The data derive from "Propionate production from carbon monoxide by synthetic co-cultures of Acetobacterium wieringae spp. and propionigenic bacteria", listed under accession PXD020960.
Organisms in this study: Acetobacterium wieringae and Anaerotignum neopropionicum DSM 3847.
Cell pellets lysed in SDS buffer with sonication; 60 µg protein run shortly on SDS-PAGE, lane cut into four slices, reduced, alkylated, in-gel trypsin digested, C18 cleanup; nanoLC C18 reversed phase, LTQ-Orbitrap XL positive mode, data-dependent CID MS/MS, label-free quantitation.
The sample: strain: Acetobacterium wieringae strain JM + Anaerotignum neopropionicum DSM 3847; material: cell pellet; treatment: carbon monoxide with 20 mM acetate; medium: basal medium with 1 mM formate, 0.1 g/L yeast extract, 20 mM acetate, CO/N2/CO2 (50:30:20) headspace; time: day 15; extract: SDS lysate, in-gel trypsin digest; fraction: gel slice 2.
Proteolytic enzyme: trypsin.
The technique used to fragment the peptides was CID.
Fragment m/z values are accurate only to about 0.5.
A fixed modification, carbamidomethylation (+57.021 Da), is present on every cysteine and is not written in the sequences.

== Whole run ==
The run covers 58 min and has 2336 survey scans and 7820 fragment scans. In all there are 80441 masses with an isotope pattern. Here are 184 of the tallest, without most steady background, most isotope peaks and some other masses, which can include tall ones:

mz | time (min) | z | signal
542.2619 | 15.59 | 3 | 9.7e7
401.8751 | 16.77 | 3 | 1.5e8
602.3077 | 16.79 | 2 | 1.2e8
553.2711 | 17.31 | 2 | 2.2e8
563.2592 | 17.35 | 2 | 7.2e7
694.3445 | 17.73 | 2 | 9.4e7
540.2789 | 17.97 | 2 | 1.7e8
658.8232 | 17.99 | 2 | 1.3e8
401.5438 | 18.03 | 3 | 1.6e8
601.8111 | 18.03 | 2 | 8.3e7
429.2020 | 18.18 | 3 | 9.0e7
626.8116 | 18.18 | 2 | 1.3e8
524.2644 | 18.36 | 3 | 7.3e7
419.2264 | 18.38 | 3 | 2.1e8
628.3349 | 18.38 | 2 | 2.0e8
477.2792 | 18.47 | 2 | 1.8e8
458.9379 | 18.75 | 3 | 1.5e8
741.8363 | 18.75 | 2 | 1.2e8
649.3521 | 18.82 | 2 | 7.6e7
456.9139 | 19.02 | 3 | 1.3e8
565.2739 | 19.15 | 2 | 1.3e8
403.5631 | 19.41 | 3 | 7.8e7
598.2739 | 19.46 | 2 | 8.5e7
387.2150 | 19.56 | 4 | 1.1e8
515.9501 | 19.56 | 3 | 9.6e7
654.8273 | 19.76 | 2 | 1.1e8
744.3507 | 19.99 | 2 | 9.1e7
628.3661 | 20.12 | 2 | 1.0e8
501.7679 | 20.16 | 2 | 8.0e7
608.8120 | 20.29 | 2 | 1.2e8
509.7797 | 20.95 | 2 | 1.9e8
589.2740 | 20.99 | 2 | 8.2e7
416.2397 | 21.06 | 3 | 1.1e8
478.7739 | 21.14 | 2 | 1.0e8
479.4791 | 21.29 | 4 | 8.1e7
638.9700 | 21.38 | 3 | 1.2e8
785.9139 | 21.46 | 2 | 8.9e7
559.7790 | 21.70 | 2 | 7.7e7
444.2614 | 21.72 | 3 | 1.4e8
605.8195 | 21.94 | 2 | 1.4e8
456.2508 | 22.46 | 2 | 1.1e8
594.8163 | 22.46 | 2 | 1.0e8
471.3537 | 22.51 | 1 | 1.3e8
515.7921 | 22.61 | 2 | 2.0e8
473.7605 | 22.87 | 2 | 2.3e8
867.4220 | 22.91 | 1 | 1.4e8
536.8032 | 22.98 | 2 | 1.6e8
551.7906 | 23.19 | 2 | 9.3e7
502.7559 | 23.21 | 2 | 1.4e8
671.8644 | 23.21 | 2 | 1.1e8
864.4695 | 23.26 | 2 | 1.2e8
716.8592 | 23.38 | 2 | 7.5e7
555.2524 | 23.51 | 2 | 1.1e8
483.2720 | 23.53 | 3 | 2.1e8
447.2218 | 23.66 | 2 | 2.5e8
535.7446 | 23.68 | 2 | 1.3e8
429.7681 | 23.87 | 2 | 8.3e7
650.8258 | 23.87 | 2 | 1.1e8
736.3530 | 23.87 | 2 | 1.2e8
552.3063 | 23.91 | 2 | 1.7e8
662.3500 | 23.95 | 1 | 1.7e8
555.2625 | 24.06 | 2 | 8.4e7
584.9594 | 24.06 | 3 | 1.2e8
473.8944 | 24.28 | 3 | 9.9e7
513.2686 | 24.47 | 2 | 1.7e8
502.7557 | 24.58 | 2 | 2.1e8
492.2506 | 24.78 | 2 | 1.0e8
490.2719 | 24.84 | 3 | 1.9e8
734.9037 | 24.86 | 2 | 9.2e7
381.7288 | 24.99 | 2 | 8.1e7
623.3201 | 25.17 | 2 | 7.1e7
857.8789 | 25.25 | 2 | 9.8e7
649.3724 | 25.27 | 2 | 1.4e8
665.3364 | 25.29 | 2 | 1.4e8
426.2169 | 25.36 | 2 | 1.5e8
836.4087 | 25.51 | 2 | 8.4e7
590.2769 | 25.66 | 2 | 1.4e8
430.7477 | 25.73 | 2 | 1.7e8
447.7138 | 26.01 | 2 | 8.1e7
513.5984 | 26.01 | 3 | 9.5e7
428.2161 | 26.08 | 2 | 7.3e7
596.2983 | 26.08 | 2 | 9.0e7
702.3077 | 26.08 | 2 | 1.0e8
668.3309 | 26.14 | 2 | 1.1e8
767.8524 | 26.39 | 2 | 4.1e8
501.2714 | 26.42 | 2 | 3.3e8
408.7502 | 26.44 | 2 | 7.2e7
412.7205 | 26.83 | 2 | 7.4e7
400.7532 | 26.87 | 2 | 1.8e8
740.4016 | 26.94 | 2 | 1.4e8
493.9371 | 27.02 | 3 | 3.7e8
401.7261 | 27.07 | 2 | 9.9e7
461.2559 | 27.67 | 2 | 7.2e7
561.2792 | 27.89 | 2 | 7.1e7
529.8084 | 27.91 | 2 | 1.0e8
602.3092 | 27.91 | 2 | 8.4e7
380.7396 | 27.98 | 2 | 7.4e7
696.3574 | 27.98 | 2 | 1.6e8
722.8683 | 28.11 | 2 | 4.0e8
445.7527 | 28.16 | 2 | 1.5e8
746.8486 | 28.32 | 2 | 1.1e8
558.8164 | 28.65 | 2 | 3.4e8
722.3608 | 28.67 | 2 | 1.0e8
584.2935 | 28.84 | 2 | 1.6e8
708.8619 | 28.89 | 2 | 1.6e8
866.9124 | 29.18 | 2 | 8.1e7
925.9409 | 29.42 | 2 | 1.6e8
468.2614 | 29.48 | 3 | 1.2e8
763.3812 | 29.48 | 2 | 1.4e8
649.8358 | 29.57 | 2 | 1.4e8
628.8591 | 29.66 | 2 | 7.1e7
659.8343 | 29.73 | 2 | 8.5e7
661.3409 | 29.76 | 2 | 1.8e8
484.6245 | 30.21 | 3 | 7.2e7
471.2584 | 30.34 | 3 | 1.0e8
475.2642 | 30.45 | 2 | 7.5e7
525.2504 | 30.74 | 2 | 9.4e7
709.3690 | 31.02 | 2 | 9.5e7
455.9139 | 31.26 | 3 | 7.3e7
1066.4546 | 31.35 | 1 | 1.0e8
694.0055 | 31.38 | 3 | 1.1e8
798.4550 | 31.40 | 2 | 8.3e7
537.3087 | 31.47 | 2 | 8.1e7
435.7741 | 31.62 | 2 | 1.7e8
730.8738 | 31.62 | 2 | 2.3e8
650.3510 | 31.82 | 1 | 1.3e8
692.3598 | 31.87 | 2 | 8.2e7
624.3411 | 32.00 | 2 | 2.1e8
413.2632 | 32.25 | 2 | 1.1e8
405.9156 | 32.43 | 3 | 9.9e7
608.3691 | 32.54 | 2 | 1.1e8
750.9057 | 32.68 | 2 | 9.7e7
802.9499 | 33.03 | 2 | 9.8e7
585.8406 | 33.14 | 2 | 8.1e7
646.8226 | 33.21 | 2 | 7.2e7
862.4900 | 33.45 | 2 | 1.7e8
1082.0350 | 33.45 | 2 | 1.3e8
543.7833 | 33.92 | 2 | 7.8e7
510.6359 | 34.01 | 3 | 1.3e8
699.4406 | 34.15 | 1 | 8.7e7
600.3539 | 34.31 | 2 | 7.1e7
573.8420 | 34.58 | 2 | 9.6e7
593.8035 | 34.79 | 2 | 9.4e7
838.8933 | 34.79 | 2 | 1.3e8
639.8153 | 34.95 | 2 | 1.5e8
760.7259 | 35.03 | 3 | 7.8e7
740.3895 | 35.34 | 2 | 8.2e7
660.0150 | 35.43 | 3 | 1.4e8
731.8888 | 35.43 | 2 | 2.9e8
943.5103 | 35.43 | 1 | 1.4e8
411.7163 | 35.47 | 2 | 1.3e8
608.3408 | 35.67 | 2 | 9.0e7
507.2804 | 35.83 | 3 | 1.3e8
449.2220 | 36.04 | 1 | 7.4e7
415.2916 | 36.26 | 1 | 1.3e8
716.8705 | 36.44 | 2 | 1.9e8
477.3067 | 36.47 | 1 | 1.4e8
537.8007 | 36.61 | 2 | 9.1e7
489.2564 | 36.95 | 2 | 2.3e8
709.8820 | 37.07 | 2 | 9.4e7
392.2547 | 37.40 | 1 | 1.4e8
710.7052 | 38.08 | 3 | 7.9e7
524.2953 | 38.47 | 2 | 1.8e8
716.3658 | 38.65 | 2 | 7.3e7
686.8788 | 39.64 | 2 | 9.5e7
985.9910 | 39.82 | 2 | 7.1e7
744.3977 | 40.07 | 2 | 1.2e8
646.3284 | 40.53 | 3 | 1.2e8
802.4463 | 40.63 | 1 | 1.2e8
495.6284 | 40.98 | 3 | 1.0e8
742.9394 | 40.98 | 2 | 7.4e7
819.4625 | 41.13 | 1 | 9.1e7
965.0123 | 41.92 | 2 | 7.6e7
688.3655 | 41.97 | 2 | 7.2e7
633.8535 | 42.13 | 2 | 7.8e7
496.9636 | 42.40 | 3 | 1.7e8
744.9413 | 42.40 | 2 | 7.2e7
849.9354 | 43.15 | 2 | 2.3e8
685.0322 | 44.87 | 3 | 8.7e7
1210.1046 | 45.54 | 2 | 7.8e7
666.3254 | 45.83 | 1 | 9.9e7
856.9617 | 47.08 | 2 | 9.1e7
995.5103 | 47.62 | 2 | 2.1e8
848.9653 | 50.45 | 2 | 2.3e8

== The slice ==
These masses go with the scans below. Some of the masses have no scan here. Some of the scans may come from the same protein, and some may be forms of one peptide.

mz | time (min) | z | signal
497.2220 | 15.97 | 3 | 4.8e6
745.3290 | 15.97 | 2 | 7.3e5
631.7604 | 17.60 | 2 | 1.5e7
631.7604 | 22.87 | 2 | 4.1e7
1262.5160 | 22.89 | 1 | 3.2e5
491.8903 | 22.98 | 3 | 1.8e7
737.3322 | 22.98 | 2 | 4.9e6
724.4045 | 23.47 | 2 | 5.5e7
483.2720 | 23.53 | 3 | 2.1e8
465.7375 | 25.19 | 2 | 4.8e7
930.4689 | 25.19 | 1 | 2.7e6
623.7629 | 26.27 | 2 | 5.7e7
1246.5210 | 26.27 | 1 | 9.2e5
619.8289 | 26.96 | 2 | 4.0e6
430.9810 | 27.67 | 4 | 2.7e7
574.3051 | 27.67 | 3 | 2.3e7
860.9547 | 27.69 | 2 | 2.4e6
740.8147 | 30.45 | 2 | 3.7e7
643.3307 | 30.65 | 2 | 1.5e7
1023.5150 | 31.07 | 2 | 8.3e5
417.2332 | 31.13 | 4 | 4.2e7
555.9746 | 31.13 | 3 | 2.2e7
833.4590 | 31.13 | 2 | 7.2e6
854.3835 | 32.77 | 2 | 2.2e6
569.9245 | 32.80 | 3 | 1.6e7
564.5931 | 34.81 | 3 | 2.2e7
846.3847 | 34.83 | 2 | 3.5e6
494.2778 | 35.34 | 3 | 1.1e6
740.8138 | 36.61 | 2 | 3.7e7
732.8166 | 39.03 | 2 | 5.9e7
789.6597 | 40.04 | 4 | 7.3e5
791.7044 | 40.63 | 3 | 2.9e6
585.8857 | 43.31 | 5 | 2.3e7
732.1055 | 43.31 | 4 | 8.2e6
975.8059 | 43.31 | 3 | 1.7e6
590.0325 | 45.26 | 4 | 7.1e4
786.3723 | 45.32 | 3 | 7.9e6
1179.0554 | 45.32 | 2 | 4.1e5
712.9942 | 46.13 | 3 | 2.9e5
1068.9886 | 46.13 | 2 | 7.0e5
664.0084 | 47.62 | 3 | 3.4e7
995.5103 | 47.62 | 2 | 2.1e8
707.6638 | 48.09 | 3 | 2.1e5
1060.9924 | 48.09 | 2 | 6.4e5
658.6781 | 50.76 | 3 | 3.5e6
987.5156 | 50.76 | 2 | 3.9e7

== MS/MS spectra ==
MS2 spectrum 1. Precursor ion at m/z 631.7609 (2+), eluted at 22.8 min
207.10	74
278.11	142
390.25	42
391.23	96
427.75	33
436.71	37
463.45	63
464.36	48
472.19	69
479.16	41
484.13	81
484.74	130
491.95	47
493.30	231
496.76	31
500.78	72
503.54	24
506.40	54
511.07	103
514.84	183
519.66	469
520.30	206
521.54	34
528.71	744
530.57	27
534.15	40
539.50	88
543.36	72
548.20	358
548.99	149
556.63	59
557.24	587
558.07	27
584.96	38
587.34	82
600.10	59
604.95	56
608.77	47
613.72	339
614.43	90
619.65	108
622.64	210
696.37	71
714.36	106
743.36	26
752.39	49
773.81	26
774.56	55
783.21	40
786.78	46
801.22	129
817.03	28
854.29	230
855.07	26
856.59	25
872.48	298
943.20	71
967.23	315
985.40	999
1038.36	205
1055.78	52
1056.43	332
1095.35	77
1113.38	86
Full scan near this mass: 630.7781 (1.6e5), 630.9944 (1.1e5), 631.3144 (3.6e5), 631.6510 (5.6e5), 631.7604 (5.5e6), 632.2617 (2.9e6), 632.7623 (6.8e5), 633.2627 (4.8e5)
Peak identities:
- y2 +GM, 207.10
- y3 +A, 278.11
- y4 +L, 391.23
- b6, 714.36
- b7 +S, 801.22
- b8 +A, 872.48
- b9 +L, 985.40
- b9++, 493.30
- b10 +A, 1056.43
- b10++, 528.71
- b11 +G, 1113.38
- b11++, 557.24
- b4-H2O, 511.07
- b6-H2O, 696.37
- b7-H2O, 783.21
- b10-H2O, 1038.36
- b11-H2O, 1095.35
- b8-H2O or y9-NH3, 854.29
- parent-H2O++, 622.64
Proposed peptides:
1. EDM(ox)HNASALAGM: very high

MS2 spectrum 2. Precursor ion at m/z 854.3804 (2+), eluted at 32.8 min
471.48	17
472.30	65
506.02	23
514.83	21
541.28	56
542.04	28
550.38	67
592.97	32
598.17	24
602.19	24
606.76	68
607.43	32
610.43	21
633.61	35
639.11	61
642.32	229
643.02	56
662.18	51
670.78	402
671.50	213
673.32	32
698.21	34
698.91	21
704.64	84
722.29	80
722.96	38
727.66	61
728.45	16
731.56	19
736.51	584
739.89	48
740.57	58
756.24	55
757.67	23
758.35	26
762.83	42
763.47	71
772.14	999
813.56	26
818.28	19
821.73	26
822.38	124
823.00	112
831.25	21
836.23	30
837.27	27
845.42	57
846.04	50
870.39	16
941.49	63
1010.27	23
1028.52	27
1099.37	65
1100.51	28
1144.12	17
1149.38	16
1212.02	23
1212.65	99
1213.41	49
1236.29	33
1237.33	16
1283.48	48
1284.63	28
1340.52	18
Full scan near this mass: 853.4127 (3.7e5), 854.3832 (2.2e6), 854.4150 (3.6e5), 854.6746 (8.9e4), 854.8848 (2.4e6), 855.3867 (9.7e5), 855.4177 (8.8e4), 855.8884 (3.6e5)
Peak identities:
- b4, 472.30
- b7 +M(ox)HN, 870.39
- b8 +A, 941.49
- b9 +S, 1028.52
- b11 +AL, 1212.65
- b12++ +A, 642.32
- b13++ +G, 670.78
- b14++ +M, 736.51
- b15++ +A, 772.14
- parent-H2O++, 845.42
Proposed peptides:
1. AREDM(ox)HNASALAGMAF: very high

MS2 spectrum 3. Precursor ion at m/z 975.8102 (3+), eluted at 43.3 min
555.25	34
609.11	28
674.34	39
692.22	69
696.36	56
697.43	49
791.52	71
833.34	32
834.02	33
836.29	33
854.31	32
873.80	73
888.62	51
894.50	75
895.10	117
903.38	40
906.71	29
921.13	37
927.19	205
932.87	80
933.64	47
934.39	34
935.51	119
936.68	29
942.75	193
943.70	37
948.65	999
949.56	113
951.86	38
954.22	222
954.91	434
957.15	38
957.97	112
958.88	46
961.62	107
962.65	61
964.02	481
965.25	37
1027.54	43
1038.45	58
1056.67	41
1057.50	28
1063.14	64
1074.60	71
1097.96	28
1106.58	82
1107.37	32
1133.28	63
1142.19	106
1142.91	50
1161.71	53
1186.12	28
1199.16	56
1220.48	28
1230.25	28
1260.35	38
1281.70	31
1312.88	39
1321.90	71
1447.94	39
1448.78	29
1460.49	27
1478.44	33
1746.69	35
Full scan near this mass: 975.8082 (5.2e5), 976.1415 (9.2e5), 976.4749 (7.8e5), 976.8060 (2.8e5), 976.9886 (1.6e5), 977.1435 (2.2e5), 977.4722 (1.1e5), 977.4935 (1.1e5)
Peak identities:
- y5, 555.25
- y7 +VH, 791.52
- y9 +GL, 961.62
- y10 +L, 1074.60
- y11 +S, 1161.71
- y14 +TNA, 1447.94
- y18++, 935.51
- y20++ +LA, 1027.54
- y21++ +A, 1063.14
- y22++ +S, 1106.58
- y23++ +A, 1142.19
- y24++ +N, 1199.16
- y27+++ +DM(ox)H, 932.87
- b23++, 1186.12
- b26++ +SLA, 1321.90
- b8-H2O, 854.31
- b10-H2O, 1038.45
- b17-H2O, 1746.69
- y9 M+1, 962.65
- y14 M+1, 1448.78
Proposed peptides:
1. EDM(ox)HNASALAGM(ox)AFTNASLGLVHSLAHK: very high

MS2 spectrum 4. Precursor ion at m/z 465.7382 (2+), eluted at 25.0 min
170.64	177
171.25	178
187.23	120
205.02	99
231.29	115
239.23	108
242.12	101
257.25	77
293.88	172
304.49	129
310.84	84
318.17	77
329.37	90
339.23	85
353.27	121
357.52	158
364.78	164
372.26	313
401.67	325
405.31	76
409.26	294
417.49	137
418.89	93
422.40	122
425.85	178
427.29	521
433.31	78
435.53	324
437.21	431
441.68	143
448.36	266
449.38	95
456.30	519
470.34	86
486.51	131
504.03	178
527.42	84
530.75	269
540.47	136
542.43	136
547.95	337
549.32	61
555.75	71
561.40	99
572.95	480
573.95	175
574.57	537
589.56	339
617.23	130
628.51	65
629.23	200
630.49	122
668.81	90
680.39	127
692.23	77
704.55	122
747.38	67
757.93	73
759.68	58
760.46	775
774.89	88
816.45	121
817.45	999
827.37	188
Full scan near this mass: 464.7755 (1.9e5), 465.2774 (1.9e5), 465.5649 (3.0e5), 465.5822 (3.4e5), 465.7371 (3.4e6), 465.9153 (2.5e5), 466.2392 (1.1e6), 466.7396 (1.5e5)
Peak identities:
- y2 +TH, 257.25
- y4 +GI, 427.29
- y5 +F, 574.57
- y7 +GE, 760.46
- y8 +G, 817.45
- b2 +IG, 171.25
- b6, 561.40
- b4-H2O, 339.23
- a8, 747.38
- y8++ or y4-H2O, 409.26
- parent-H2O++, 456.30
Proposed peptides:
1. IGGEFGITH: very high

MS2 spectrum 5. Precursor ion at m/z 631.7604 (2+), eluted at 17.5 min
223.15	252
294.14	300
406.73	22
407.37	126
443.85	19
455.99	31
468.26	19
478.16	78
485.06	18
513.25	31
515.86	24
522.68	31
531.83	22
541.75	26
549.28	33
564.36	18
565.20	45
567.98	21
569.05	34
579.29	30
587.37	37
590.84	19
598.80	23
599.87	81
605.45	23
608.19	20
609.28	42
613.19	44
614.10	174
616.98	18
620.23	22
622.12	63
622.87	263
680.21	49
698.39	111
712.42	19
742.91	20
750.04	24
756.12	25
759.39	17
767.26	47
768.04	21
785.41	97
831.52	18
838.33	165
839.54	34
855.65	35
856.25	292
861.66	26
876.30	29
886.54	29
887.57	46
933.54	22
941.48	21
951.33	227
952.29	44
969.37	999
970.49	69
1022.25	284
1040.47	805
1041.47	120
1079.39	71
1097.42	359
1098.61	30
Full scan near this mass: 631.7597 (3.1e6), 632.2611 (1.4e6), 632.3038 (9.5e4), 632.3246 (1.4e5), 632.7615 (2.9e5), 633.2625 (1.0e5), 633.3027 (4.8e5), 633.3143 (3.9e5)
Peak identities:
- y2 +GM(ox), 223.15
- y3 +A, 294.14
- y4 +L, 407.37
- y5 +A, 478.16
- y6 +S, 565.20
- y9 +HNA, 887.57
- b4, 513.25
- b6 +NA, 698.39
- b7 +S, 785.41
- b8 +A, 856.25
- b9 +L, 969.37
- b10 +A, 1040.47
- b11 +G, 1097.42
- b5-H2O, 609.28
- b6-H2O, 680.21
- b7-H2O, 767.26
- b8-H2O, 838.33
- b9-H2O, 951.33
- b11-H2O, 1079.39
- a9, 941.48
- parent-H2O++, 622.87
- b9 M+1, 970.49
- b10 M+1, 1041.47
- b11 M+1, 1098.61
Proposed peptides:
1. EDMHNASALAGM(ox): very high

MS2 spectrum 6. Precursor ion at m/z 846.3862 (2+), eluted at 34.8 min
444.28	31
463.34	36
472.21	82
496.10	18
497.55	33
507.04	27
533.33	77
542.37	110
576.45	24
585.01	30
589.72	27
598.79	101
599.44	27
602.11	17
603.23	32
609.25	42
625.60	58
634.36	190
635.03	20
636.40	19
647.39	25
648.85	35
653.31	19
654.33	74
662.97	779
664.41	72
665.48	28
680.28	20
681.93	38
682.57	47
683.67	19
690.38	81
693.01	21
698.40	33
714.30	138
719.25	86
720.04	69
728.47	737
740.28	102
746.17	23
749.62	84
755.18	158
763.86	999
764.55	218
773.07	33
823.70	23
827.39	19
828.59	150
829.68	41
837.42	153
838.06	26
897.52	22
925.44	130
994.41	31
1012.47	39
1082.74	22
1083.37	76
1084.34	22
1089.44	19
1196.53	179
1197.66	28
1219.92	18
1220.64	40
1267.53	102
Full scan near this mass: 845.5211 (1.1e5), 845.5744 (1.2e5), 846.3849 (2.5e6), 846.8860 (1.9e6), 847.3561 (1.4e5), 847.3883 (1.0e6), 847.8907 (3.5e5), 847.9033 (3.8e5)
Against scan 2, this peptide measures about 15.99 Da lighter. Recurring here: scan 2's b4. Shifted by that mass, divided by the ion's charge: that scan's b8 to 925.44, b9 to 1012.47, b11 to 1196.53, b12++ to 634.36, b13++ to 662.97.
Peak identities:
- y6, 609.25
- y7 +A, 680.28
- y12, 1220.64
- b4, 472.21
- b5 +M, 603.23
- b6 +H, 740.28
- b8 +NA, 925.44
- b9 +S, 1012.47
- b10 +A, 1083.37
- b10++, 542.37
- b11 +L, 1196.53
- b11++, 598.79
- b12 +A, 1267.53
- b12++, 634.36
- b13++ +G, 662.97
- b14++ +M, 728.47
- b15++ +A, 763.86
- b9-H2O, 994.41
- a4, 444.28
- parent-H2O++, 837.42
- b10 M+1, 1084.34
- b11 M+1, 1197.66
Proposed peptides:
1. AREDMHNASALAGMAF: very high

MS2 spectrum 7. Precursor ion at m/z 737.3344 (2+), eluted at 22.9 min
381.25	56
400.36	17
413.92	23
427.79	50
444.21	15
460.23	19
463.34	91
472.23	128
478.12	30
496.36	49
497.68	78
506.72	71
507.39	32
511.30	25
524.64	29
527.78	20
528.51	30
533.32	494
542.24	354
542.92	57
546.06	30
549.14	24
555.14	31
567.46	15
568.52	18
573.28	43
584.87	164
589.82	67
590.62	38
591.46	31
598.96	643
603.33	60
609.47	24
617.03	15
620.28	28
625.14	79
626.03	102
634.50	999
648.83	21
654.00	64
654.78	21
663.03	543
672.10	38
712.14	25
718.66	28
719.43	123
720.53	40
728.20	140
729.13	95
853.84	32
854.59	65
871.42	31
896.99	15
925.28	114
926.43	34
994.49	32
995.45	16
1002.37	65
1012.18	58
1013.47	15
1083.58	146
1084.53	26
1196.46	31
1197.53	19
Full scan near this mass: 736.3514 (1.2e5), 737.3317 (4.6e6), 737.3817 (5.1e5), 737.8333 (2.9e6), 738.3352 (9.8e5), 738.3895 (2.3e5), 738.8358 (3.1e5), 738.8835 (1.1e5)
Against scan 6, the neutral mass is about 218.10 Da lighter. The peaks in common include scan 6's b5, b8, b10, b10++, b11, b11++, b12++ and b13++. Shifted by that mass: that scan's y12 to 1002.37 (y10 here).
Peak identities:
- y6, 549.14
- y7 +A, 620.28
- y9 +HN, 871.42
- y10 +M, 1002.37
- b4, 472.23
- b5 +M, 603.33
- b8 +HNA, 925.28
- b8++, 463.34
- b10 +SA, 1083.58
- b10++, 542.24
- b11 +L, 1196.46
- b11++, 598.96
- b12++ +A, 634.50
- b13++ +G, 663.03
- b9-H2O, 994.49
- parent-H2O++, 728.20
- b8 M+1, 926.43
- b10 M+1, 1084.53
- b11 M+1, 1197.53
Proposed peptides:
1. AREDMHNASALAGM: very high

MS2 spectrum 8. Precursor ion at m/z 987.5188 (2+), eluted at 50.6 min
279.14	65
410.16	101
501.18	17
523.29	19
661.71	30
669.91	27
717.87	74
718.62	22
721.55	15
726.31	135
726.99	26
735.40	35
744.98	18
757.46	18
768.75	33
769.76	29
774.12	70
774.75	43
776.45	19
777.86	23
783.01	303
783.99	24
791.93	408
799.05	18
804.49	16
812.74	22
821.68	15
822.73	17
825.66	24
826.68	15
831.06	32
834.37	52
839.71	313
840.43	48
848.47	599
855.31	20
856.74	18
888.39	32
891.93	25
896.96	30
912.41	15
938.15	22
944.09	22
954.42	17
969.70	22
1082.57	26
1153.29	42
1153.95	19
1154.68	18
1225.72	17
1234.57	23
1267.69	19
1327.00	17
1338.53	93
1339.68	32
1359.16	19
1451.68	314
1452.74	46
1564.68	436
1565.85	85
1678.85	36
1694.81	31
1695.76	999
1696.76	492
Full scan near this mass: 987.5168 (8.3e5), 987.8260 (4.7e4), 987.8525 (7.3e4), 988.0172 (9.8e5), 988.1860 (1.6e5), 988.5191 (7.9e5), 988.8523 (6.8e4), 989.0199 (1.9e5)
Peak identities:
- y2 +PY, 279.14
- y3 +M, 410.16
- b9, 912.41
- b11 +GL, 1082.57
- b12 +A, 1153.29
- b14 +NA, 1338.53
- b14++, 669.91
- b15 +I, 1451.68
- b15++, 726.31
- b16 +L, 1564.68
- b16++, 783.01
- b17 +M, 1695.76
- b17++, 848.47
- b18++ +P, 896.96
- b17-NH3, 1678.85
- b14 M+1, 1339.68
- b16 M+1, 1565.85
- b17 M+1, 1696.76
Proposed peptides:
1. IGGEFGITHGLANAILMPY: very high

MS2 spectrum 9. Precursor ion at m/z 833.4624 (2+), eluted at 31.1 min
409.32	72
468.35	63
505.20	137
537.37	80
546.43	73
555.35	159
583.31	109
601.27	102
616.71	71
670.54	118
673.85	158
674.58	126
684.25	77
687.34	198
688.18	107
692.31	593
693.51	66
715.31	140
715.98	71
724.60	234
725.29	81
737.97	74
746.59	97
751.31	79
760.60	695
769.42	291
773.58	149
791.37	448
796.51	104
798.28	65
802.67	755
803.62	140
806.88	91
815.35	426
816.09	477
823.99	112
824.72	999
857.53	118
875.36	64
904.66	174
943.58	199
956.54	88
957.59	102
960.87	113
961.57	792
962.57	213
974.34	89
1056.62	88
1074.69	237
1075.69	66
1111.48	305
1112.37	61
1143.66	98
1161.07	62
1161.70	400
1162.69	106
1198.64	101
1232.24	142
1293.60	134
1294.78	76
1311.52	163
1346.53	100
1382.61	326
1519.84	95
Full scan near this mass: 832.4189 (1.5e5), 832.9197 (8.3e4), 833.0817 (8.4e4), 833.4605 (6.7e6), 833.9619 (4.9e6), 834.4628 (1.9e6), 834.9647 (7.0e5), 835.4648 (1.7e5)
Relative to scan 3, this peptide measures about 1259.50 Da lighter. Shared peaks include scan 3's y5, y7, y9, y10 and y11.
Peak identities:
- y4, 468.35
- y5 +S, 555.35
- y6 +H, 692.31
- y7 +V, 791.37
- y8 +L, 904.66
- y9 +G, 961.57
- y10 +L, 1074.69
- y11 +S, 1161.70
- y12++ +A, 616.71
- y13 +N, 1346.53
- y13++, 673.85
- y14++ +T, 724.60
- y15++ +F, 798.28
- b5, 505.20
- b9, 875.36
- b10 +V, 974.34
- b11 +H, 1111.48
- b12 +S, 1198.64
- b13 +L, 1311.52
- b14 +A, 1382.61
- b15 +H, 1519.84
- b15++, 760.60
- y10-H2O, 1056.62
- y11-H2O, 1143.66
- b7-H2O, 687.34
- b10-H2O, 956.54
- b13-H2O, 1293.60
- parent-H2O++, 824.72
- y6 M+1, 693.51
- y9 M+1, 962.57
- y10 M+1, 1075.69
- b11 M+1, 1112.37
- y11 M+1, 1162.69
- b13-H2O M+1, 1294.78
Proposed peptides:
1. AFTNASLGLVHSLAHK: very high

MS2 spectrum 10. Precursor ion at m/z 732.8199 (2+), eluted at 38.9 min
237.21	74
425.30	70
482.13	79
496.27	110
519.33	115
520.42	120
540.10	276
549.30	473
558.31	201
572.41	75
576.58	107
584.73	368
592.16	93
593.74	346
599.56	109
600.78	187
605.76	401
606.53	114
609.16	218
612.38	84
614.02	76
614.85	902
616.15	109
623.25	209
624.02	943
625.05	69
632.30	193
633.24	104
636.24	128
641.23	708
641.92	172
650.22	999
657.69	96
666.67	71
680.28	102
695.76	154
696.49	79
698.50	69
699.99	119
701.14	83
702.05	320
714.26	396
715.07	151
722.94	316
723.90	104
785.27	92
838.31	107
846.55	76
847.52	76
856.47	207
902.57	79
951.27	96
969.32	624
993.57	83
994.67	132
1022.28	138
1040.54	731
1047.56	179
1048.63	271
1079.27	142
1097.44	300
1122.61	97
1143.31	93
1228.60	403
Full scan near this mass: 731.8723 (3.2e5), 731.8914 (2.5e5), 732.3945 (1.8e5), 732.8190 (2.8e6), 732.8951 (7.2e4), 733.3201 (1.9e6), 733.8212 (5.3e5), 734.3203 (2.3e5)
Relative to scan 6, this peptide measures about 227.13 Da lighter. Shifted by that mass: scan 6's b8 to 698.50 (b6 here), b9 to 785.27 (b7 here), b10 to 856.47 (b8 here), b11 to 969.32 (b9 here), b12 to 1040.54 (b10 here).
Peak identities:
- y2 +AF, 237.21
- y4 +GM, 425.30
- y5 +A, 496.27
- b6, 698.50
- b7 +S, 785.27
- b8 +A, 856.47
- b9 +L, 969.32
- b10 +A, 1040.54
- b11 +G, 1097.44
- b11++, 549.30
- b12 +M, 1228.60
- b12++, 614.85
- b13++ +A, 650.22
- b5-H2O or y6, 609.16
- y7 or b6-H2O, 680.28
- y9 or b8-H2O, 838.31
Proposed peptides:
1. EDMHNASALAGMAF: very high

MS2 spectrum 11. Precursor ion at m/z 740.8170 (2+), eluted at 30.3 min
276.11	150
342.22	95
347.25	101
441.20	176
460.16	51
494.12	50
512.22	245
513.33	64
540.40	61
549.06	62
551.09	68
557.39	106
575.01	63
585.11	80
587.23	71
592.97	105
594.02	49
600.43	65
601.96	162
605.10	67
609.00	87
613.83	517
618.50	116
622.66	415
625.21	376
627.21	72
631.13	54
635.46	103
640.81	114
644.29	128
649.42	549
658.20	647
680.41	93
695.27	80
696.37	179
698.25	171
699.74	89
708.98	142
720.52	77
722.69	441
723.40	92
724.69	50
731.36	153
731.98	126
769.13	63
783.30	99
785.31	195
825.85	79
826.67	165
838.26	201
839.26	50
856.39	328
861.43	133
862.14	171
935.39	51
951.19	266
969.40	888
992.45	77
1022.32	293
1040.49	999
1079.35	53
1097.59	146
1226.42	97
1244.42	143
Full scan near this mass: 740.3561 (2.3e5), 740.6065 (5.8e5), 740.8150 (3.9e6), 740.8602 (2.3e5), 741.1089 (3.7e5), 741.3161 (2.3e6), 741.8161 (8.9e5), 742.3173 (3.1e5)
Against scan 10, the neutral mass is about 15.99 Da heavier. Recurring here: that scan's b6, b7, b8, b9, b10 and b11. Shifted by that mass, divided by the ion's charge: that scan's b12 to 1244.42, b12++ to 622.66, b13++ to 658.20, y4 to 441.20, y5 to 512.22.
Peak identities:
- y4, 441.20
- y5 +A, 512.22
- y6 +L, 625.21
- y7 +A, 696.37
- y8 +S, 783.30
- b5, 627.21
- b6 +A, 698.25
- b7 +S, 785.31
- b8 +A, 856.39
- b9 +L, 969.40
- b10 +A, 1040.49
- b11 +G, 1097.59
- b12 +M(ox), 1244.42
- b12++, 622.66
- b13++ +A, 658.20
- b6-H2O, 680.41
- b8-H2O, 838.26
- b11-H2O, 1079.35
- b12-H2O, 1226.42
- parent-H2O++, 731.98
Proposed peptides:
1. EDMHNASALAGM(ox)AF: very high

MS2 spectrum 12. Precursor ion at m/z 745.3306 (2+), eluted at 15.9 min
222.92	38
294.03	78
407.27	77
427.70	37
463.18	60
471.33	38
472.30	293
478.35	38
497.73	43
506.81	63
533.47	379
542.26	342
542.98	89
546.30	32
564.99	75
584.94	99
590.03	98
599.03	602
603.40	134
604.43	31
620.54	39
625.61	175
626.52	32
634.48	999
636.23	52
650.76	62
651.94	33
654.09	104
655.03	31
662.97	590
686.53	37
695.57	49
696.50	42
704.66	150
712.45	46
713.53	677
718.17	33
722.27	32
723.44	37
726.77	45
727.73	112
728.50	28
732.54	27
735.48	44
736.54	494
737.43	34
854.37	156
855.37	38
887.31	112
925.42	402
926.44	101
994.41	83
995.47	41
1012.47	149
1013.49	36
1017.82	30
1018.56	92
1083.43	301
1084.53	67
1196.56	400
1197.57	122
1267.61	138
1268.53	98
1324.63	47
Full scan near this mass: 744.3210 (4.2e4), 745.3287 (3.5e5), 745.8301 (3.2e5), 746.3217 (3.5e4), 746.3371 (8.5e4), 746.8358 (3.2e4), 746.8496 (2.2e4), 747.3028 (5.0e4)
Compared with scan 7, this peptide measures about 15.99 Da heavier. Shared peaks include scan 7's b5, b8, b10, b10++, b11, b11++, b12++ and b13++. Moved by the same mass: that scan's y7 to 636.23, y9 to 887.31, y10 to 1018.56.
Peak identities:
- y3 +AGM(ox), 294.03
- y4 +L, 407.27
- y5 +A, 478.35
- y7 +AS, 636.23
- y9 +HN, 887.31
- y10 +M, 1018.56
- b4, 472.30
- b5 +M, 603.40
- b7 +HN, 854.37
- b8 +A, 925.42
- b9 +S, 1012.47
- b10 +A, 1083.43
- b10++, 542.26
- b11 +L, 1196.56
- b11++, 599.03
- b12 +A, 1267.61
- b12++, 634.48
- b13 +G, 1324.63
- b13++, 662.97
- b6-H2O, 722.27
- b6-NH3, 723.44
- b9-H2O, 994.41
- a6, 712.45
- parent-H2O++, 736.54
- b5 M+1, 604.43
- b7 M+1, 855.37
- b8 M+1, 926.44
- b9 M+1, 1013.49
- b10 M+1, 1084.53
- b11 M+1, 1197.57
- b12 M+1, 1268.53
Proposed peptides:
1. AREDMHNASALAGM(ox): very high

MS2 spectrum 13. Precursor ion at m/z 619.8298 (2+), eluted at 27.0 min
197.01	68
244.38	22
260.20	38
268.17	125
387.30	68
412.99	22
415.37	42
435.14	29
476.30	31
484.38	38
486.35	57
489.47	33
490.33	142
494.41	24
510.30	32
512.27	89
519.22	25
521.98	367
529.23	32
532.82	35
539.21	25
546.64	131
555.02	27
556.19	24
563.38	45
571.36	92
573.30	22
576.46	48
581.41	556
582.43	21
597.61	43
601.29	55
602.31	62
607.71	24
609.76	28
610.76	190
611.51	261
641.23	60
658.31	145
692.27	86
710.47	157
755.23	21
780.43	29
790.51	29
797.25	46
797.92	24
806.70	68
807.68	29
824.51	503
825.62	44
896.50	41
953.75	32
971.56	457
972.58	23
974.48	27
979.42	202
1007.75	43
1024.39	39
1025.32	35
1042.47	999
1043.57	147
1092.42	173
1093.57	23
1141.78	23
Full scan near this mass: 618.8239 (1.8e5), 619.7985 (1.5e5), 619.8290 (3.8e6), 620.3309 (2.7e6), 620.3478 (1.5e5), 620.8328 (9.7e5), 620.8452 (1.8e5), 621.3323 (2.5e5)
Peak identities:
- y2 +IK, 260.20
- y4 +SH, 484.38
- y5 +P, 581.41
- y6 +E, 710.47
- y7 +N, 824.51
- y8 +F, 971.56
- y8++, 486.35
- y9 +A, 1042.47
- y9++, 521.98
- y10++ +V, 571.36
- b2 +PV, 197.01
- b3 +A, 268.17
- b4 +F, 415.37
- b5 +N, 529.23
- b6 +E, 658.31
- b7 +P, 755.23
- b9 +SH, 979.42
- b9++, 490.33
- b10 +I, 1092.42
- b10++, 546.64
- y5-H2O, 563.38
- y6-H2O, 692.27
- b5-NH3, 512.27
- b6-NH3, 641.23
- a4, 387.30
- parent-H2O++, 610.76
- y5 M+1, 582.43
- y7 M+1, 825.62
- y8 M+1, 972.58
- y9 M+1, 1043.57
- b10 M+1, 1093.57
Proposed peptides:
1. PVAFNEPSHIK: very high

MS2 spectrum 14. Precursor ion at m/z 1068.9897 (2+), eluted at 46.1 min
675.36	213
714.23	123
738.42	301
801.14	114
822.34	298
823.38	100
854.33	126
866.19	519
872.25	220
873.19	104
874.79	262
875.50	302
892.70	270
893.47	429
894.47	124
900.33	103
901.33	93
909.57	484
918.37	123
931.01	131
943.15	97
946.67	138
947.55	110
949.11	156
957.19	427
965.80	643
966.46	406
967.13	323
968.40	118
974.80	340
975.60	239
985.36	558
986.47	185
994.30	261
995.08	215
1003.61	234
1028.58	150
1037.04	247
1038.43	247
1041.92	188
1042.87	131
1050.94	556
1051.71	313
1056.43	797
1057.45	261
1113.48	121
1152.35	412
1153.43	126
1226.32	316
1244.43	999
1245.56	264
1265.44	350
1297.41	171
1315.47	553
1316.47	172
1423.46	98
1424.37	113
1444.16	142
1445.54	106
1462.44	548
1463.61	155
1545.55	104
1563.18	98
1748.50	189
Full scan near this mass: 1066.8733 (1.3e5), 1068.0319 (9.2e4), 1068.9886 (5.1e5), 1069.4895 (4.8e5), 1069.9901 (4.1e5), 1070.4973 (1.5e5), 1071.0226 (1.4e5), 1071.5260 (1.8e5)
Relative to scan 1, the neutral mass is about 874.46 Da heavier. The peaks in common include that scan's b6, b7, b8, b9, b10 and b11. Shifted by that mass: scan 1's y3 to 1152.35 (y12 here), y4 to 1265.44 (y13 here).
Peak identities:
- y7, 675.36
- y8 +F, 822.34
- y9 +A, 893.47
- y12 +AGM, 1152.35
- y13 +L, 1265.44
- y15 +SA, 1423.46
- b6, 714.23
- b7 +S, 801.14
- b8 +A, 872.25
- b9 +L, 985.36
- b10 +A, 1056.43
- b11 +G, 1113.48
- b12 +M, 1244.43
- b13 +A, 1315.47
- b14 +F, 1462.44
- b17 +TNA, 1748.50
- b8-H2O, 854.33
- b9-NH3, 968.40
- b10-H2O, 1038.43
- b13-H2O, 1297.41
- b14-NH3, 1445.54
- b15-H2O, 1545.55
- y8 M+1, 823.38
- b8 M+1, 873.19
- y9 M+1, 894.47
- b9 M+1, 986.47
- b10 M+1, 1057.45
- y12 M+1, 1153.43
- b12 M+1, 1245.56
- b13 M+1, 1316.47
- b14 M+1, 1463.61
Proposed peptides:
1. EDM(ox)HNASALAGMAFTNASLGL: very high

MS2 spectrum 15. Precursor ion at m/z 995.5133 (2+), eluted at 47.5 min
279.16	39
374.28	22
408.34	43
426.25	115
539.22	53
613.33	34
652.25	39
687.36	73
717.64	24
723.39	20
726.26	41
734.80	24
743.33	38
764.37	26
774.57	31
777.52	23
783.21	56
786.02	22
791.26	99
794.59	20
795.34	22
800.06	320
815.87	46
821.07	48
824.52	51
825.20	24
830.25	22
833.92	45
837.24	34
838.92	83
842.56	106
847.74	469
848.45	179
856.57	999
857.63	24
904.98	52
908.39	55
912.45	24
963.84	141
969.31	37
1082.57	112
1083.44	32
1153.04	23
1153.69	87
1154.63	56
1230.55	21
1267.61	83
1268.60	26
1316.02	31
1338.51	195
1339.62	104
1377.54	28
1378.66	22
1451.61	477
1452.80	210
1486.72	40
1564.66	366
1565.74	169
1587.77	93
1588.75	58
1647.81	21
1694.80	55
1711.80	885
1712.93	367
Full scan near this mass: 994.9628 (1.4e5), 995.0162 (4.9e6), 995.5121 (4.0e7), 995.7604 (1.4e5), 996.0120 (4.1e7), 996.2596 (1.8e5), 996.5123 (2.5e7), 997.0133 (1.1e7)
Relative to scan 8, this peptide measures about 15.99 Da heavier. The peaks in common include scan 8's b9, b11, b12, b14, b15, b16 and y2. Moved by the same mass, divided by the ion's charge: that scan's b17 to 1711.80, b17++ to 856.57, y3 to 426.25.
Peak identities:
- y2 +PY, 279.16
- y3 +M(ox), 426.25
- y4 +L, 539.22
- y5 +I, 652.25
- y6 +A, 723.39
- y7 +N, 837.24
- y8 +A, 908.39
- y14, 1486.72
- b9, 912.45
- b10 +G, 969.31
- b11 +L, 1082.57
- b12 +A, 1153.69
- b13 +N, 1267.61
- b14 +A, 1338.51
- b15 +I, 1451.61
- b16 +L, 1564.66
- b17 +M(ox), 1711.80
- b17++, 856.57
- b17-NH3, 1694.80
- b11 M+1, 1083.44
- b12 M+1, 1154.63
- b13 M+1, 1268.60
- b14 M+1, 1339.62
- b15 M+1, 1452.80
- b16 M+1, 1565.74
- b17 M+1, 1712.93
Proposed peptides:
1. IGGEFGITHGLANAILM(ox)PY: very high

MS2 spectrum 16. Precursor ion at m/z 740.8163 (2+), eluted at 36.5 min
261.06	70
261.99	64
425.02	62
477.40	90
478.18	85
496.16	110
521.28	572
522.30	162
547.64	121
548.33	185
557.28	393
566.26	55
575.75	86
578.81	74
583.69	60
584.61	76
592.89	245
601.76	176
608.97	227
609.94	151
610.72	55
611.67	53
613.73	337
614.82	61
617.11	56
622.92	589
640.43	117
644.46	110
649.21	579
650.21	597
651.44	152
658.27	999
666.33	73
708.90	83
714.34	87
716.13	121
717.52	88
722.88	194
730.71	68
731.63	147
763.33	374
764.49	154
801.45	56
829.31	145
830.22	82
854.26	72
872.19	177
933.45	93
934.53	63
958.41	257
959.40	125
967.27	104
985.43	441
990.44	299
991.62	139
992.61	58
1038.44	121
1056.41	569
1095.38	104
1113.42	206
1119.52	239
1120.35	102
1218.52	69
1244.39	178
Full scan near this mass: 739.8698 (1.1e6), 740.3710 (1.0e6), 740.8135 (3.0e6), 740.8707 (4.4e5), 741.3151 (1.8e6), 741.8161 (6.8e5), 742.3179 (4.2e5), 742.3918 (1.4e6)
Same precursor as scan 11, but 6 min later. A modification may sit on another residue here, which would move the fragments between the two sites. Recurring here: that scan's b12, b12++ and b13++.
Peak identities:
- y4, 425.02
- y5 +A, 496.16
- b6, 714.34
- b7 +S, 801.45
- b8 +A, 872.19
- b9 +L, 985.43
- b10 +A, 1056.41
- b11 +G, 1113.42
- b11++, 557.28
- b12 +M, 1244.39
- b12++, 622.92
- b13++ +A, 658.27
- y12-H2O, 1218.52
- b8-H2O, 854.26
- b9-H2O, 967.27
- b10-H2O, 1038.44
- b11-H2O, 1095.38
- parent-H2O++, 731.63
Proposed peptides:
1. EDM(ox)HNASALAGMAF: very high

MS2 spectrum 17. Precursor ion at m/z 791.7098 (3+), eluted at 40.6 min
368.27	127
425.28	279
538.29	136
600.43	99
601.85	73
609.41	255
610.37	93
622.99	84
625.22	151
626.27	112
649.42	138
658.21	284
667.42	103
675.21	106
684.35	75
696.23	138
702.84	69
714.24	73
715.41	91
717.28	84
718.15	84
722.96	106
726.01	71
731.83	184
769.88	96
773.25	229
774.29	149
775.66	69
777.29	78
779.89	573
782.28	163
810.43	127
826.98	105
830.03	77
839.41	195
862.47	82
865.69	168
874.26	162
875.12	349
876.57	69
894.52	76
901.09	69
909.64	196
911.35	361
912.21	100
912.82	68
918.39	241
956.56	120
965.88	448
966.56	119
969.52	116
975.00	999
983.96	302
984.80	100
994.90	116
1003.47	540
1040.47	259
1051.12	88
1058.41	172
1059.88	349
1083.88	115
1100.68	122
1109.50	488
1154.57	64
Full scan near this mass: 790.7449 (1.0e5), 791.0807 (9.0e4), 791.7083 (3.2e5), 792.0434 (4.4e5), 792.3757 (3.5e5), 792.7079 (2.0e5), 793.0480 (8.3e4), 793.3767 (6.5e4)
Peak identities:
- y5, 538.29
- y6 +S, 625.22
- y7 +A, 696.23
- y8 +N, 810.43
- y9 +T, 911.35
- y10 +F, 1058.41
- y13++ +GM(ox)A, 667.42
- y14++ +A, 702.84
- b14++, 731.83
- b15++ +T, 782.28
- b16++ +N, 839.41
- b17++ +A, 875.12
- b18++ +S, 918.39
- b19++ +L, 975.00
- b20++ +G, 1003.47
- b21++ +L, 1059.88
- b22++ +V, 1109.50
- b15-H2O++, 773.25
- b19-H2O++, 965.88
- b13++ or y13-H2O++, 658.21
- y10-H2O or b10, 1040.47
- y9 M+1, 912.21
Proposed peptides:
1. EDMHNASALAGM(ox)AFTNASLGLVH: high

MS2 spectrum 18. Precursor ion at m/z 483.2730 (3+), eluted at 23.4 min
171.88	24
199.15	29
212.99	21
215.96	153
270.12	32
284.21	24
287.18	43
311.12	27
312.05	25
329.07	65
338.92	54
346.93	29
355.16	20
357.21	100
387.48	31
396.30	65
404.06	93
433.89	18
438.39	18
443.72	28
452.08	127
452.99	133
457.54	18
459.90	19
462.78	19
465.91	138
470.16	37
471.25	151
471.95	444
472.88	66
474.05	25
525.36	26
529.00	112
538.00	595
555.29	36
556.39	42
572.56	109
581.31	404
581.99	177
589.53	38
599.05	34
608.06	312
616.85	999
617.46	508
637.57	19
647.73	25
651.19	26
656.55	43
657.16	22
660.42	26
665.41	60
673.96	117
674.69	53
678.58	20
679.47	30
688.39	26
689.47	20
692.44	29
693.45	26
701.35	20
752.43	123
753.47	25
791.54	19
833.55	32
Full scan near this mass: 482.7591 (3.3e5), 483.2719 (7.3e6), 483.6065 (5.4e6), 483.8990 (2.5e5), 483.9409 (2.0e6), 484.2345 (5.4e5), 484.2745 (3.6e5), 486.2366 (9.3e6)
Against scan 9, the neutral mass is about 218.11 Da lighter. The peaks in common include that scan's y5, y6, y7, y12++ and y13++. Moved by the same mass: that scan's b5 to 287.18 (b3 here).
Peak identities:
- y2 +HK, 284.21
- y3 +A, 355.16
- y5 +SL, 555.29
- y6 +H, 692.44
- y7 +V, 791.54
- y7++, 396.30
- y8++ +L, 452.99
- y10++ +LG, 538.00
- y11++ +S, 581.31
- y12++ +A, 616.85
- y13++ +N, 673.96
- b2 +TN, 215.96
- b3 +A, 287.18
- y10-H2O++, 529.00
- y11-H2O++, 572.56
- y12-H2O++, 608.06
- b3-NH3, 270.12
- b4-NH3, 357.21
Proposed peptides:
1. TNASLGLVHSLAHK: very high

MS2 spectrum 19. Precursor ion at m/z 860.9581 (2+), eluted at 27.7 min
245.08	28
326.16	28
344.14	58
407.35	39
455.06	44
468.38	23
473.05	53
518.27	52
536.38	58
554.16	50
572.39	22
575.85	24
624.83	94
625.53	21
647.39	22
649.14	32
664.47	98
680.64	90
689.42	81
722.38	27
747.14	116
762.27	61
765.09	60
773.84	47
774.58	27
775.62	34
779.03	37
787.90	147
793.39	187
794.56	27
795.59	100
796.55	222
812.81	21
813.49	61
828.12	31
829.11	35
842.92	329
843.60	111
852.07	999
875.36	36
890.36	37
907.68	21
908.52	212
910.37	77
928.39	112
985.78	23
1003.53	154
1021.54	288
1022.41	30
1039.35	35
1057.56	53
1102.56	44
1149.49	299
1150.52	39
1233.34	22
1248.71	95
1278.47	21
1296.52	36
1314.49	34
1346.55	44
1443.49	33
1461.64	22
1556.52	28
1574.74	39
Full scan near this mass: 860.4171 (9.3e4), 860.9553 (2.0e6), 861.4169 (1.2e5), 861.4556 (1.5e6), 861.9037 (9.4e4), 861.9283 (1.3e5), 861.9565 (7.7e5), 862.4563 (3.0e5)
Peak identities:
- y3 +FIK, 407.35
- y4 +E, 536.38
- y5 +K, 664.47
- y6 +E, 793.39
- y7 +D, 908.52
- y8 +I, 1021.54
- y9 +K, 1149.49
- y10 +V, 1248.71
- y10++, 624.83
- y11++ +E, 689.42
- y12++ +D, 747.14
- b3 +EVD, 344.14
- b4 +E, 473.05
- b5 +V, 572.39
- b7 +KI, 813.49
- b8 +D, 928.39
- b9 +E, 1057.56
- b11 +KE, 1314.49
- b12 +F, 1461.64
- y4-H2O, 518.27
- y5-NH3, 647.39
- y7-H2O, 890.36
- y8-H2O, 1003.53
- y11-H2O++, 680.64
- b3-H2O, 326.16
- b5-H2O, 554.16
- b7-H2O, 795.59
- b8-H2O, 910.37
- b9-H2O, 1039.35
- b11-H2O, 1296.52
- y13++ or b7-NH3, 796.55
- parent-H2O++, 852.07
- y6 M+1, 794.56
- y8 M+1, 1022.41
- y9 M+1, 1150.52
Proposed peptides:
1. EVDEVKIDEKEFIK: very high

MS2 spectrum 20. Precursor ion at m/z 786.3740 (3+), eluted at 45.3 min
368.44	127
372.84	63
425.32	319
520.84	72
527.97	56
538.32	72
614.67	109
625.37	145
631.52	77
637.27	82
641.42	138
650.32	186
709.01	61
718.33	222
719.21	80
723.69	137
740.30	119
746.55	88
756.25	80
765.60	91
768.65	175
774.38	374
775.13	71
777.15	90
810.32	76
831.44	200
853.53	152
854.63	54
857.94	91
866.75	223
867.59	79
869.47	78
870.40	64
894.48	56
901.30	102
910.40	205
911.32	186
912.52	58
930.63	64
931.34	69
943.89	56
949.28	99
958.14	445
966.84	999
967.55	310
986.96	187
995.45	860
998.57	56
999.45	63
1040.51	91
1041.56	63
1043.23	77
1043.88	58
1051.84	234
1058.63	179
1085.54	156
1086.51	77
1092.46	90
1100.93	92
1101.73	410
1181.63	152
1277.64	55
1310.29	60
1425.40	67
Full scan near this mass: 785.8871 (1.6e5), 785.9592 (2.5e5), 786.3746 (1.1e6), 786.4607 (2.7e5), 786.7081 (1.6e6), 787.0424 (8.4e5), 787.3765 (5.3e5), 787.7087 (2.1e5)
Relative to scan 17, the neutral mass is about 16.01 Da lighter. The peaks in common include that scan's y5, y6 and y10. Moved by the same mass, divided by the ion's charge: that scan's b14++ to 723.69, b15++ to 774.38, b16++ to 831.44, b18++ to 910.40, b19++ to 966.84.
Peak identities:
- y4, 425.32
- y5 +L, 538.32
- y6 +S, 625.37
- y10, 1058.63
- b10, 1040.51
- b12++ +GM, 614.67
- b13++ +A, 650.32
- b14++ +F, 723.69
- b15++ +T, 774.38
- b16++ +N, 831.44
- b18++ +AS, 910.40
- b19++ +L, 966.84
- b20++ +G, 995.45
- b22++ +LV, 1101.73
- y9-NH3, 894.48
- b13-H2O++, 641.42
- b15-H2O++, 765.60
- b17-H2O++, 857.94
- b19-H2O++, 958.14
Proposed peptides:
1. EDMHNASALAGMAFTNASLGLVH: very high

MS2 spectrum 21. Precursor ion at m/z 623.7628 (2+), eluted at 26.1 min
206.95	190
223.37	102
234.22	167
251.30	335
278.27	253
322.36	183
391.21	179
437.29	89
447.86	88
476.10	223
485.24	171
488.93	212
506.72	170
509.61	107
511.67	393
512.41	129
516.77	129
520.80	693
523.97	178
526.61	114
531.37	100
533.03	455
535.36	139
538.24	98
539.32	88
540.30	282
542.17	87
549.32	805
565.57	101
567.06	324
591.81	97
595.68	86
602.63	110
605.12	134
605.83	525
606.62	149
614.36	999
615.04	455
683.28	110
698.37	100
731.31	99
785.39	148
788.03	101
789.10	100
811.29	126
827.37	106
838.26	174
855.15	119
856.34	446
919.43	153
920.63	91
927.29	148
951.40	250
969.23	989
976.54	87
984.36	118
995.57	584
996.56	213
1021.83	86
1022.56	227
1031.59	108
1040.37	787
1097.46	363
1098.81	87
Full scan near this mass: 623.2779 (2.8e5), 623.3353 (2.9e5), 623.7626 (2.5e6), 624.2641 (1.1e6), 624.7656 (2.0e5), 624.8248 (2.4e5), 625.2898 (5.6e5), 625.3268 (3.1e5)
Relative to scan 5, the neutral mass is about 16.00 Da lighter. Shared peaks include that scan's b6, b7, b8, b9, b10 and b11. Moved by the same mass: that scan's y2 to 206.95, y3 to 278.27, y4 to 391.21, y6 to 549.32.
Peak identities:
- y2 +GM, 206.95
- y3 +A, 278.27
- y4 +L, 391.21
- y6 +SA, 549.32
- b6, 698.37
- b7 +S, 785.39
- b8 +A, 856.34
- b9 +L, 969.23
- b10 +A, 1040.37
- b10++, 520.80
- b11 +G, 1097.46
- b8-H2O, 838.26
- b9-H2O, 951.40
- b10-H2O, 1022.56
- a4 or b9++, 485.24
- parent-H2O++, 614.36
Proposed peptides:
1. EDMHNASALAGM: very high

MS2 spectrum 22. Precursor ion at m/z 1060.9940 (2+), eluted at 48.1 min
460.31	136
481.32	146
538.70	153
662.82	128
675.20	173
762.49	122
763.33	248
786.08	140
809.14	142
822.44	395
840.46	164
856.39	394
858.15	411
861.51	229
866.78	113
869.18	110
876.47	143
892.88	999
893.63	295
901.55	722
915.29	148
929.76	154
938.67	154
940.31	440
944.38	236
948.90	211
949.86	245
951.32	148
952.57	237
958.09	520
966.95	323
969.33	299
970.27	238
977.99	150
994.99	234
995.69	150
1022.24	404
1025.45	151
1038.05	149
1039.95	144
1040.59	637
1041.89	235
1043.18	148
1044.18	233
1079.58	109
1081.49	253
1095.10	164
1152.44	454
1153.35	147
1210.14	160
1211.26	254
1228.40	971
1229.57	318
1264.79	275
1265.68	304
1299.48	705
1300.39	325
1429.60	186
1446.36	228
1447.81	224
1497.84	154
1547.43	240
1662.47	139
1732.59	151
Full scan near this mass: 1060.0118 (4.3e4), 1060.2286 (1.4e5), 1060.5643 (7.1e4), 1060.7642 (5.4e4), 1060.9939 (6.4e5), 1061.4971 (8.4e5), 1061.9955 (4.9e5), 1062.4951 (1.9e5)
Against scan 14, the neutral mass is about 15.99 Da lighter. Recurring here: scan 14's y7, y8, y9, y12 and y13. Moved by the same mass: that scan's b8 to 856.39, b9 to 969.33, b10 to 1040.59, b12 to 1228.40, b13 to 1299.48.
Peak identities:
- y5, 460.31
- y7 +TN, 675.20
- y8 +F, 822.44
- y9 +A, 893.63
- y11 +GM, 1081.49
- y12 +A, 1152.44
- y13 +L, 1265.68
- b8, 856.39
- b9 +L, 969.33
- b10 +A, 1040.59
- b12 +GM, 1228.40
- b13 +A, 1299.48
- b15 +FT, 1547.43
- b17 +NA, 1732.59
- b19++ +SL, 966.95
- y9-NH3, 876.47
- b9-H2O, 951.32
- b14-NH3, 1429.60
- y12 M+1, 1153.35
- b12 M+1, 1229.57
- b13 M+1, 1300.39
Proposed peptides:
1. EDMHNASALAGMAFTNASLGL: very high

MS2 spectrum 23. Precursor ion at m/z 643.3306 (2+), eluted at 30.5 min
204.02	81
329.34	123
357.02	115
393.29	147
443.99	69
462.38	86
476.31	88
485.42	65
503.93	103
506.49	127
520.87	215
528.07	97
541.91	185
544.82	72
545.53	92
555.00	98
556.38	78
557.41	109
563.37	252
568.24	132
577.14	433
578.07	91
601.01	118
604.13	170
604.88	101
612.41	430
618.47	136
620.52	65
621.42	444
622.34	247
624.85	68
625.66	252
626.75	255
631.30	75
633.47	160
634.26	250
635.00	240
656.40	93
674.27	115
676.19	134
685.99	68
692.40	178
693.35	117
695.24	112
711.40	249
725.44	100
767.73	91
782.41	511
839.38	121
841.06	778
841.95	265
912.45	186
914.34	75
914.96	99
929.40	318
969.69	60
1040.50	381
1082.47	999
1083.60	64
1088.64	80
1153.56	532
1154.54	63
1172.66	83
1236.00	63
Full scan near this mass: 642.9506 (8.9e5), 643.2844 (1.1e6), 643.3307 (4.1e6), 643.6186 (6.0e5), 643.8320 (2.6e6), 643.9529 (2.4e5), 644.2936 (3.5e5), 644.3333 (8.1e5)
Relative to scan 4, this peptide measures about 355.18 Da heavier. Shifted by that mass: that scan's y2 to 612.41 (y6 here), y4 to 782.41 (y8 here), y5 to 929.40 (y9 here), y8 to 1172.66 (y12 here).
Peak identities:
- y2 +AN, 204.02
- y6, 612.41
- y7 +I, 725.44
- y8 +G, 782.41
- y9 +F, 929.40
- y12 +GGE, 1172.66
- b4, 357.02
- b7 +FGI, 674.27
- b9 +TH, 912.45
- b10++ +G, 485.42
- b11 +L, 1082.47
- b11++, 541.91
- b12 +A, 1153.56
- b7-H2O, 656.40
- a5 or b10-H2O++, 476.31
- parent-H2O++, 634.26
- b11 M+1, 1083.60
Proposed peptides:
1. IGGEFGITHGLAN: very high

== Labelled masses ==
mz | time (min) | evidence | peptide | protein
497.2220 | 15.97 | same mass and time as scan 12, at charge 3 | AREDMHNASALAGM(ox) | Iron-containing alcohol dehydrogenase (A0A5D0WWM4)
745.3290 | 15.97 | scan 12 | AREDMHNASALAGM(ox) | Iron-containing alcohol dehydrogenase (A0A5D0WWM4)
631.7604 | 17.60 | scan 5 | EDMHNASALAGM(ox) | Iron-containing alcohol dehydrogenase (A0A5D0WWM4)
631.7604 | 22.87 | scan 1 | EDM(ox)HNASALAGM | Iron-containing alcohol dehydrogenase (A0A5D0WWM4)
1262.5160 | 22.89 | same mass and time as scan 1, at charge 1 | EDM(ox)HNASALAGM | Iron-containing alcohol dehydrogenase (A0A5D0WWM4)
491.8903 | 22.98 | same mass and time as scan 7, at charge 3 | AREDMHNASALAGM | Iron-containing alcohol dehydrogenase (A0A5D0WWM4)
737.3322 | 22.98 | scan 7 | AREDMHNASALAGM | Iron-containing alcohol dehydrogenase (A0A5D0WWM4)
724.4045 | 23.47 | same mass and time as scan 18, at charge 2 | TNASLGLVHSLAHK | Iron-containing alcohol dehydrogenase (A0A5D0WWM4)
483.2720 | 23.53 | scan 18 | TNASLGLVHSLAHK | Iron-containing alcohol dehydrogenase (A0A5D0WWM4)
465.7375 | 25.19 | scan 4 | IGGEFGITH | Iron-containing alcohol dehydrogenase (A0A5D0WWM4)
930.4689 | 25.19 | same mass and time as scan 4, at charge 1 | IGGEFGITH | Iron-containing alcohol dehydrogenase (A0A5D0WWM4)
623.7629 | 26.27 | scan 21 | EDMHNASALAGM | Iron-containing alcohol dehydrogenase (A0A5D0WWM4)
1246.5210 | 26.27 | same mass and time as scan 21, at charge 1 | EDMHNASALAGM | Iron-containing alcohol dehydrogenase (A0A5D0WWM4)
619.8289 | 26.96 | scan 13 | PVAFNEPSHIK | Iron-containing alcohol dehydrogenase (A0A5D0WWM4)
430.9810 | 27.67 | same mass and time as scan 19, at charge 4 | EVDEVKIDEKEFIK | Iron-containing alcohol dehydrogenase (A0A5D0WWM4)
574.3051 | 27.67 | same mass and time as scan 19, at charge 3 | EVDEVKIDEKEFIK | Iron-containing alcohol dehydrogenase (A0A5D0WWM4)
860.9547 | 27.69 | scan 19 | EVDEVKIDEKEFIK | Iron-containing alcohol dehydrogenase (A0A5D0WWM4)
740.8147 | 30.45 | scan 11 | EDMHNASALAGM(ox)AF | Iron-containing alcohol dehydrogenase (A0A5D0WWM4)
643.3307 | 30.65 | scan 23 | IGGEFGITHGLAN | Iron-containing alcohol dehydrogenase (A0A5D0WWM4)
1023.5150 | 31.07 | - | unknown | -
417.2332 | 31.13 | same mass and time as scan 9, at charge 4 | AFTNASLGLVHSLAHK | Iron-containing alcohol dehydrogenase (A0A5D0WWM4)
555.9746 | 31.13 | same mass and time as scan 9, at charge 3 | AFTNASLGLVHSLAHK | Iron-containing alcohol dehydrogenase (A0A5D0WWM4)
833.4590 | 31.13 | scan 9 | AFTNASLGLVHSLAHK | Iron-containing alcohol dehydrogenase (A0A5D0WWM4)
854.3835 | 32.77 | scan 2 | AREDM(ox)HNASALAGMAF | Iron-containing alcohol dehydrogenase (A0A5D0WWM4)
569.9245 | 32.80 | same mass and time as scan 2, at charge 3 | AREDM(ox)HNASALAGMAF | Iron-containing alcohol dehydrogenase (A0A5D0WWM4)
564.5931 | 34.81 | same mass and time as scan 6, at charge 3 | AREDMHNASALAGMAF | Iron-containing alcohol dehydrogenase (A0A5D0WWM4)
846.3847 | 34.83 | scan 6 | AREDMHNASALAGMAF | Iron-containing alcohol dehydrogenase (A0A5D0WWM4)
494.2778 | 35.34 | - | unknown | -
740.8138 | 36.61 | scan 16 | EDM(ox)HNASALAGMAF | Iron-containing alcohol dehydrogenase (A0A5D0WWM4)
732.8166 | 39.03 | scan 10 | EDMHNASALAGMAF | Iron-containing alcohol dehydrogenase (A0A5D0WWM4)
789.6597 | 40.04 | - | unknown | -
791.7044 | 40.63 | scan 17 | EDMHNASALAGM(ox)AFTNASLGLVH | Iron-containing alcohol dehydrogenase (A0A5D0WWM4)
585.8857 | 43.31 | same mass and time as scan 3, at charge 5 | EDM(ox)HNASALAGM(ox)AFTNASLGLVHSLAHK | Iron-containing alcohol dehydrogenase (A0A5D0WWM4)
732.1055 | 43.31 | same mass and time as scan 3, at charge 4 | EDM(ox)HNASALAGM(ox)AFTNASLGLVHSLAHK | Iron-containing alcohol dehydrogenase (A0A5D0WWM4)
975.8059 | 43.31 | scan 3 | EDM(ox)HNASALAGM(ox)AFTNASLGLVHSLAHK | Iron-containing alcohol dehydrogenase (A0A5D0WWM4)
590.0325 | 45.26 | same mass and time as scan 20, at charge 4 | EDMHNASALAGMAFTNASLGLVH | Iron-containing alcohol dehydrogenase (A0A5D0WWM4)
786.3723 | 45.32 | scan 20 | EDMHNASALAGMAFTNASLGLVH | Iron-containing alcohol dehydrogenase (A0A5D0WWM4)
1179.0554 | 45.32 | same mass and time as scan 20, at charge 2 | EDMHNASALAGMAFTNASLGLVH | Iron-containing alcohol dehydrogenase (A0A5D0WWM4)
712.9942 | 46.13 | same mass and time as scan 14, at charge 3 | EDM(ox)HNASALAGMAFTNASLGL | Iron-containing alcohol dehydrogenase (A0A5D0WWM4)
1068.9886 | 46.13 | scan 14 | EDM(ox)HNASALAGMAFTNASLGL | Iron-containing alcohol dehydrogenase (A0A5D0WWM4)
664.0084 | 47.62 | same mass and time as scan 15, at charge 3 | IGGEFGITHGLANAILM(ox)PY | Iron-containing alcohol dehydrogenase (A0A5D0WWM4)
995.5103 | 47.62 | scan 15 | IGGEFGITHGLANAILM(ox)PY | Iron-containing alcohol dehydrogenase (A0A5D0WWM4)
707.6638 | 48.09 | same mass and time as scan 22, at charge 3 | EDMHNASALAGMAFTNASLGL | Iron-containing alcohol dehydrogenase (A0A5D0WWM4)
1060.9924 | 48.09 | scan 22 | EDMHNASALAGMAFTNASLGL | Iron-containing alcohol dehydrogenase (A0A5D0WWM4)
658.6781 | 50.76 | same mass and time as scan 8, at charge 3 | IGGEFGITHGLANAILMPY | Iron-containing alcohol dehydrogenase (A0A5D0WWM4)
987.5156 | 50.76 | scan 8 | IGGEFGITHGLANAILMPY | Iron-containing alcohol dehydrogenase (A0A5D0WWM4)

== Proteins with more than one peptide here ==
- Scans 1, 2, 3, 4, 5, 6, 7, 8, 9, 10, 11, 12, 13, 14, 15, 16, 17, 18, 19, 20, 21, 22 and 23: 14 peptides of Iron-containing alcohol dehydrogenase (FXB42_01820, A0A5D0WWM4, Acetobacterium wieringae). These scans cover residues 227-286 and 329-342 of its 385 residues.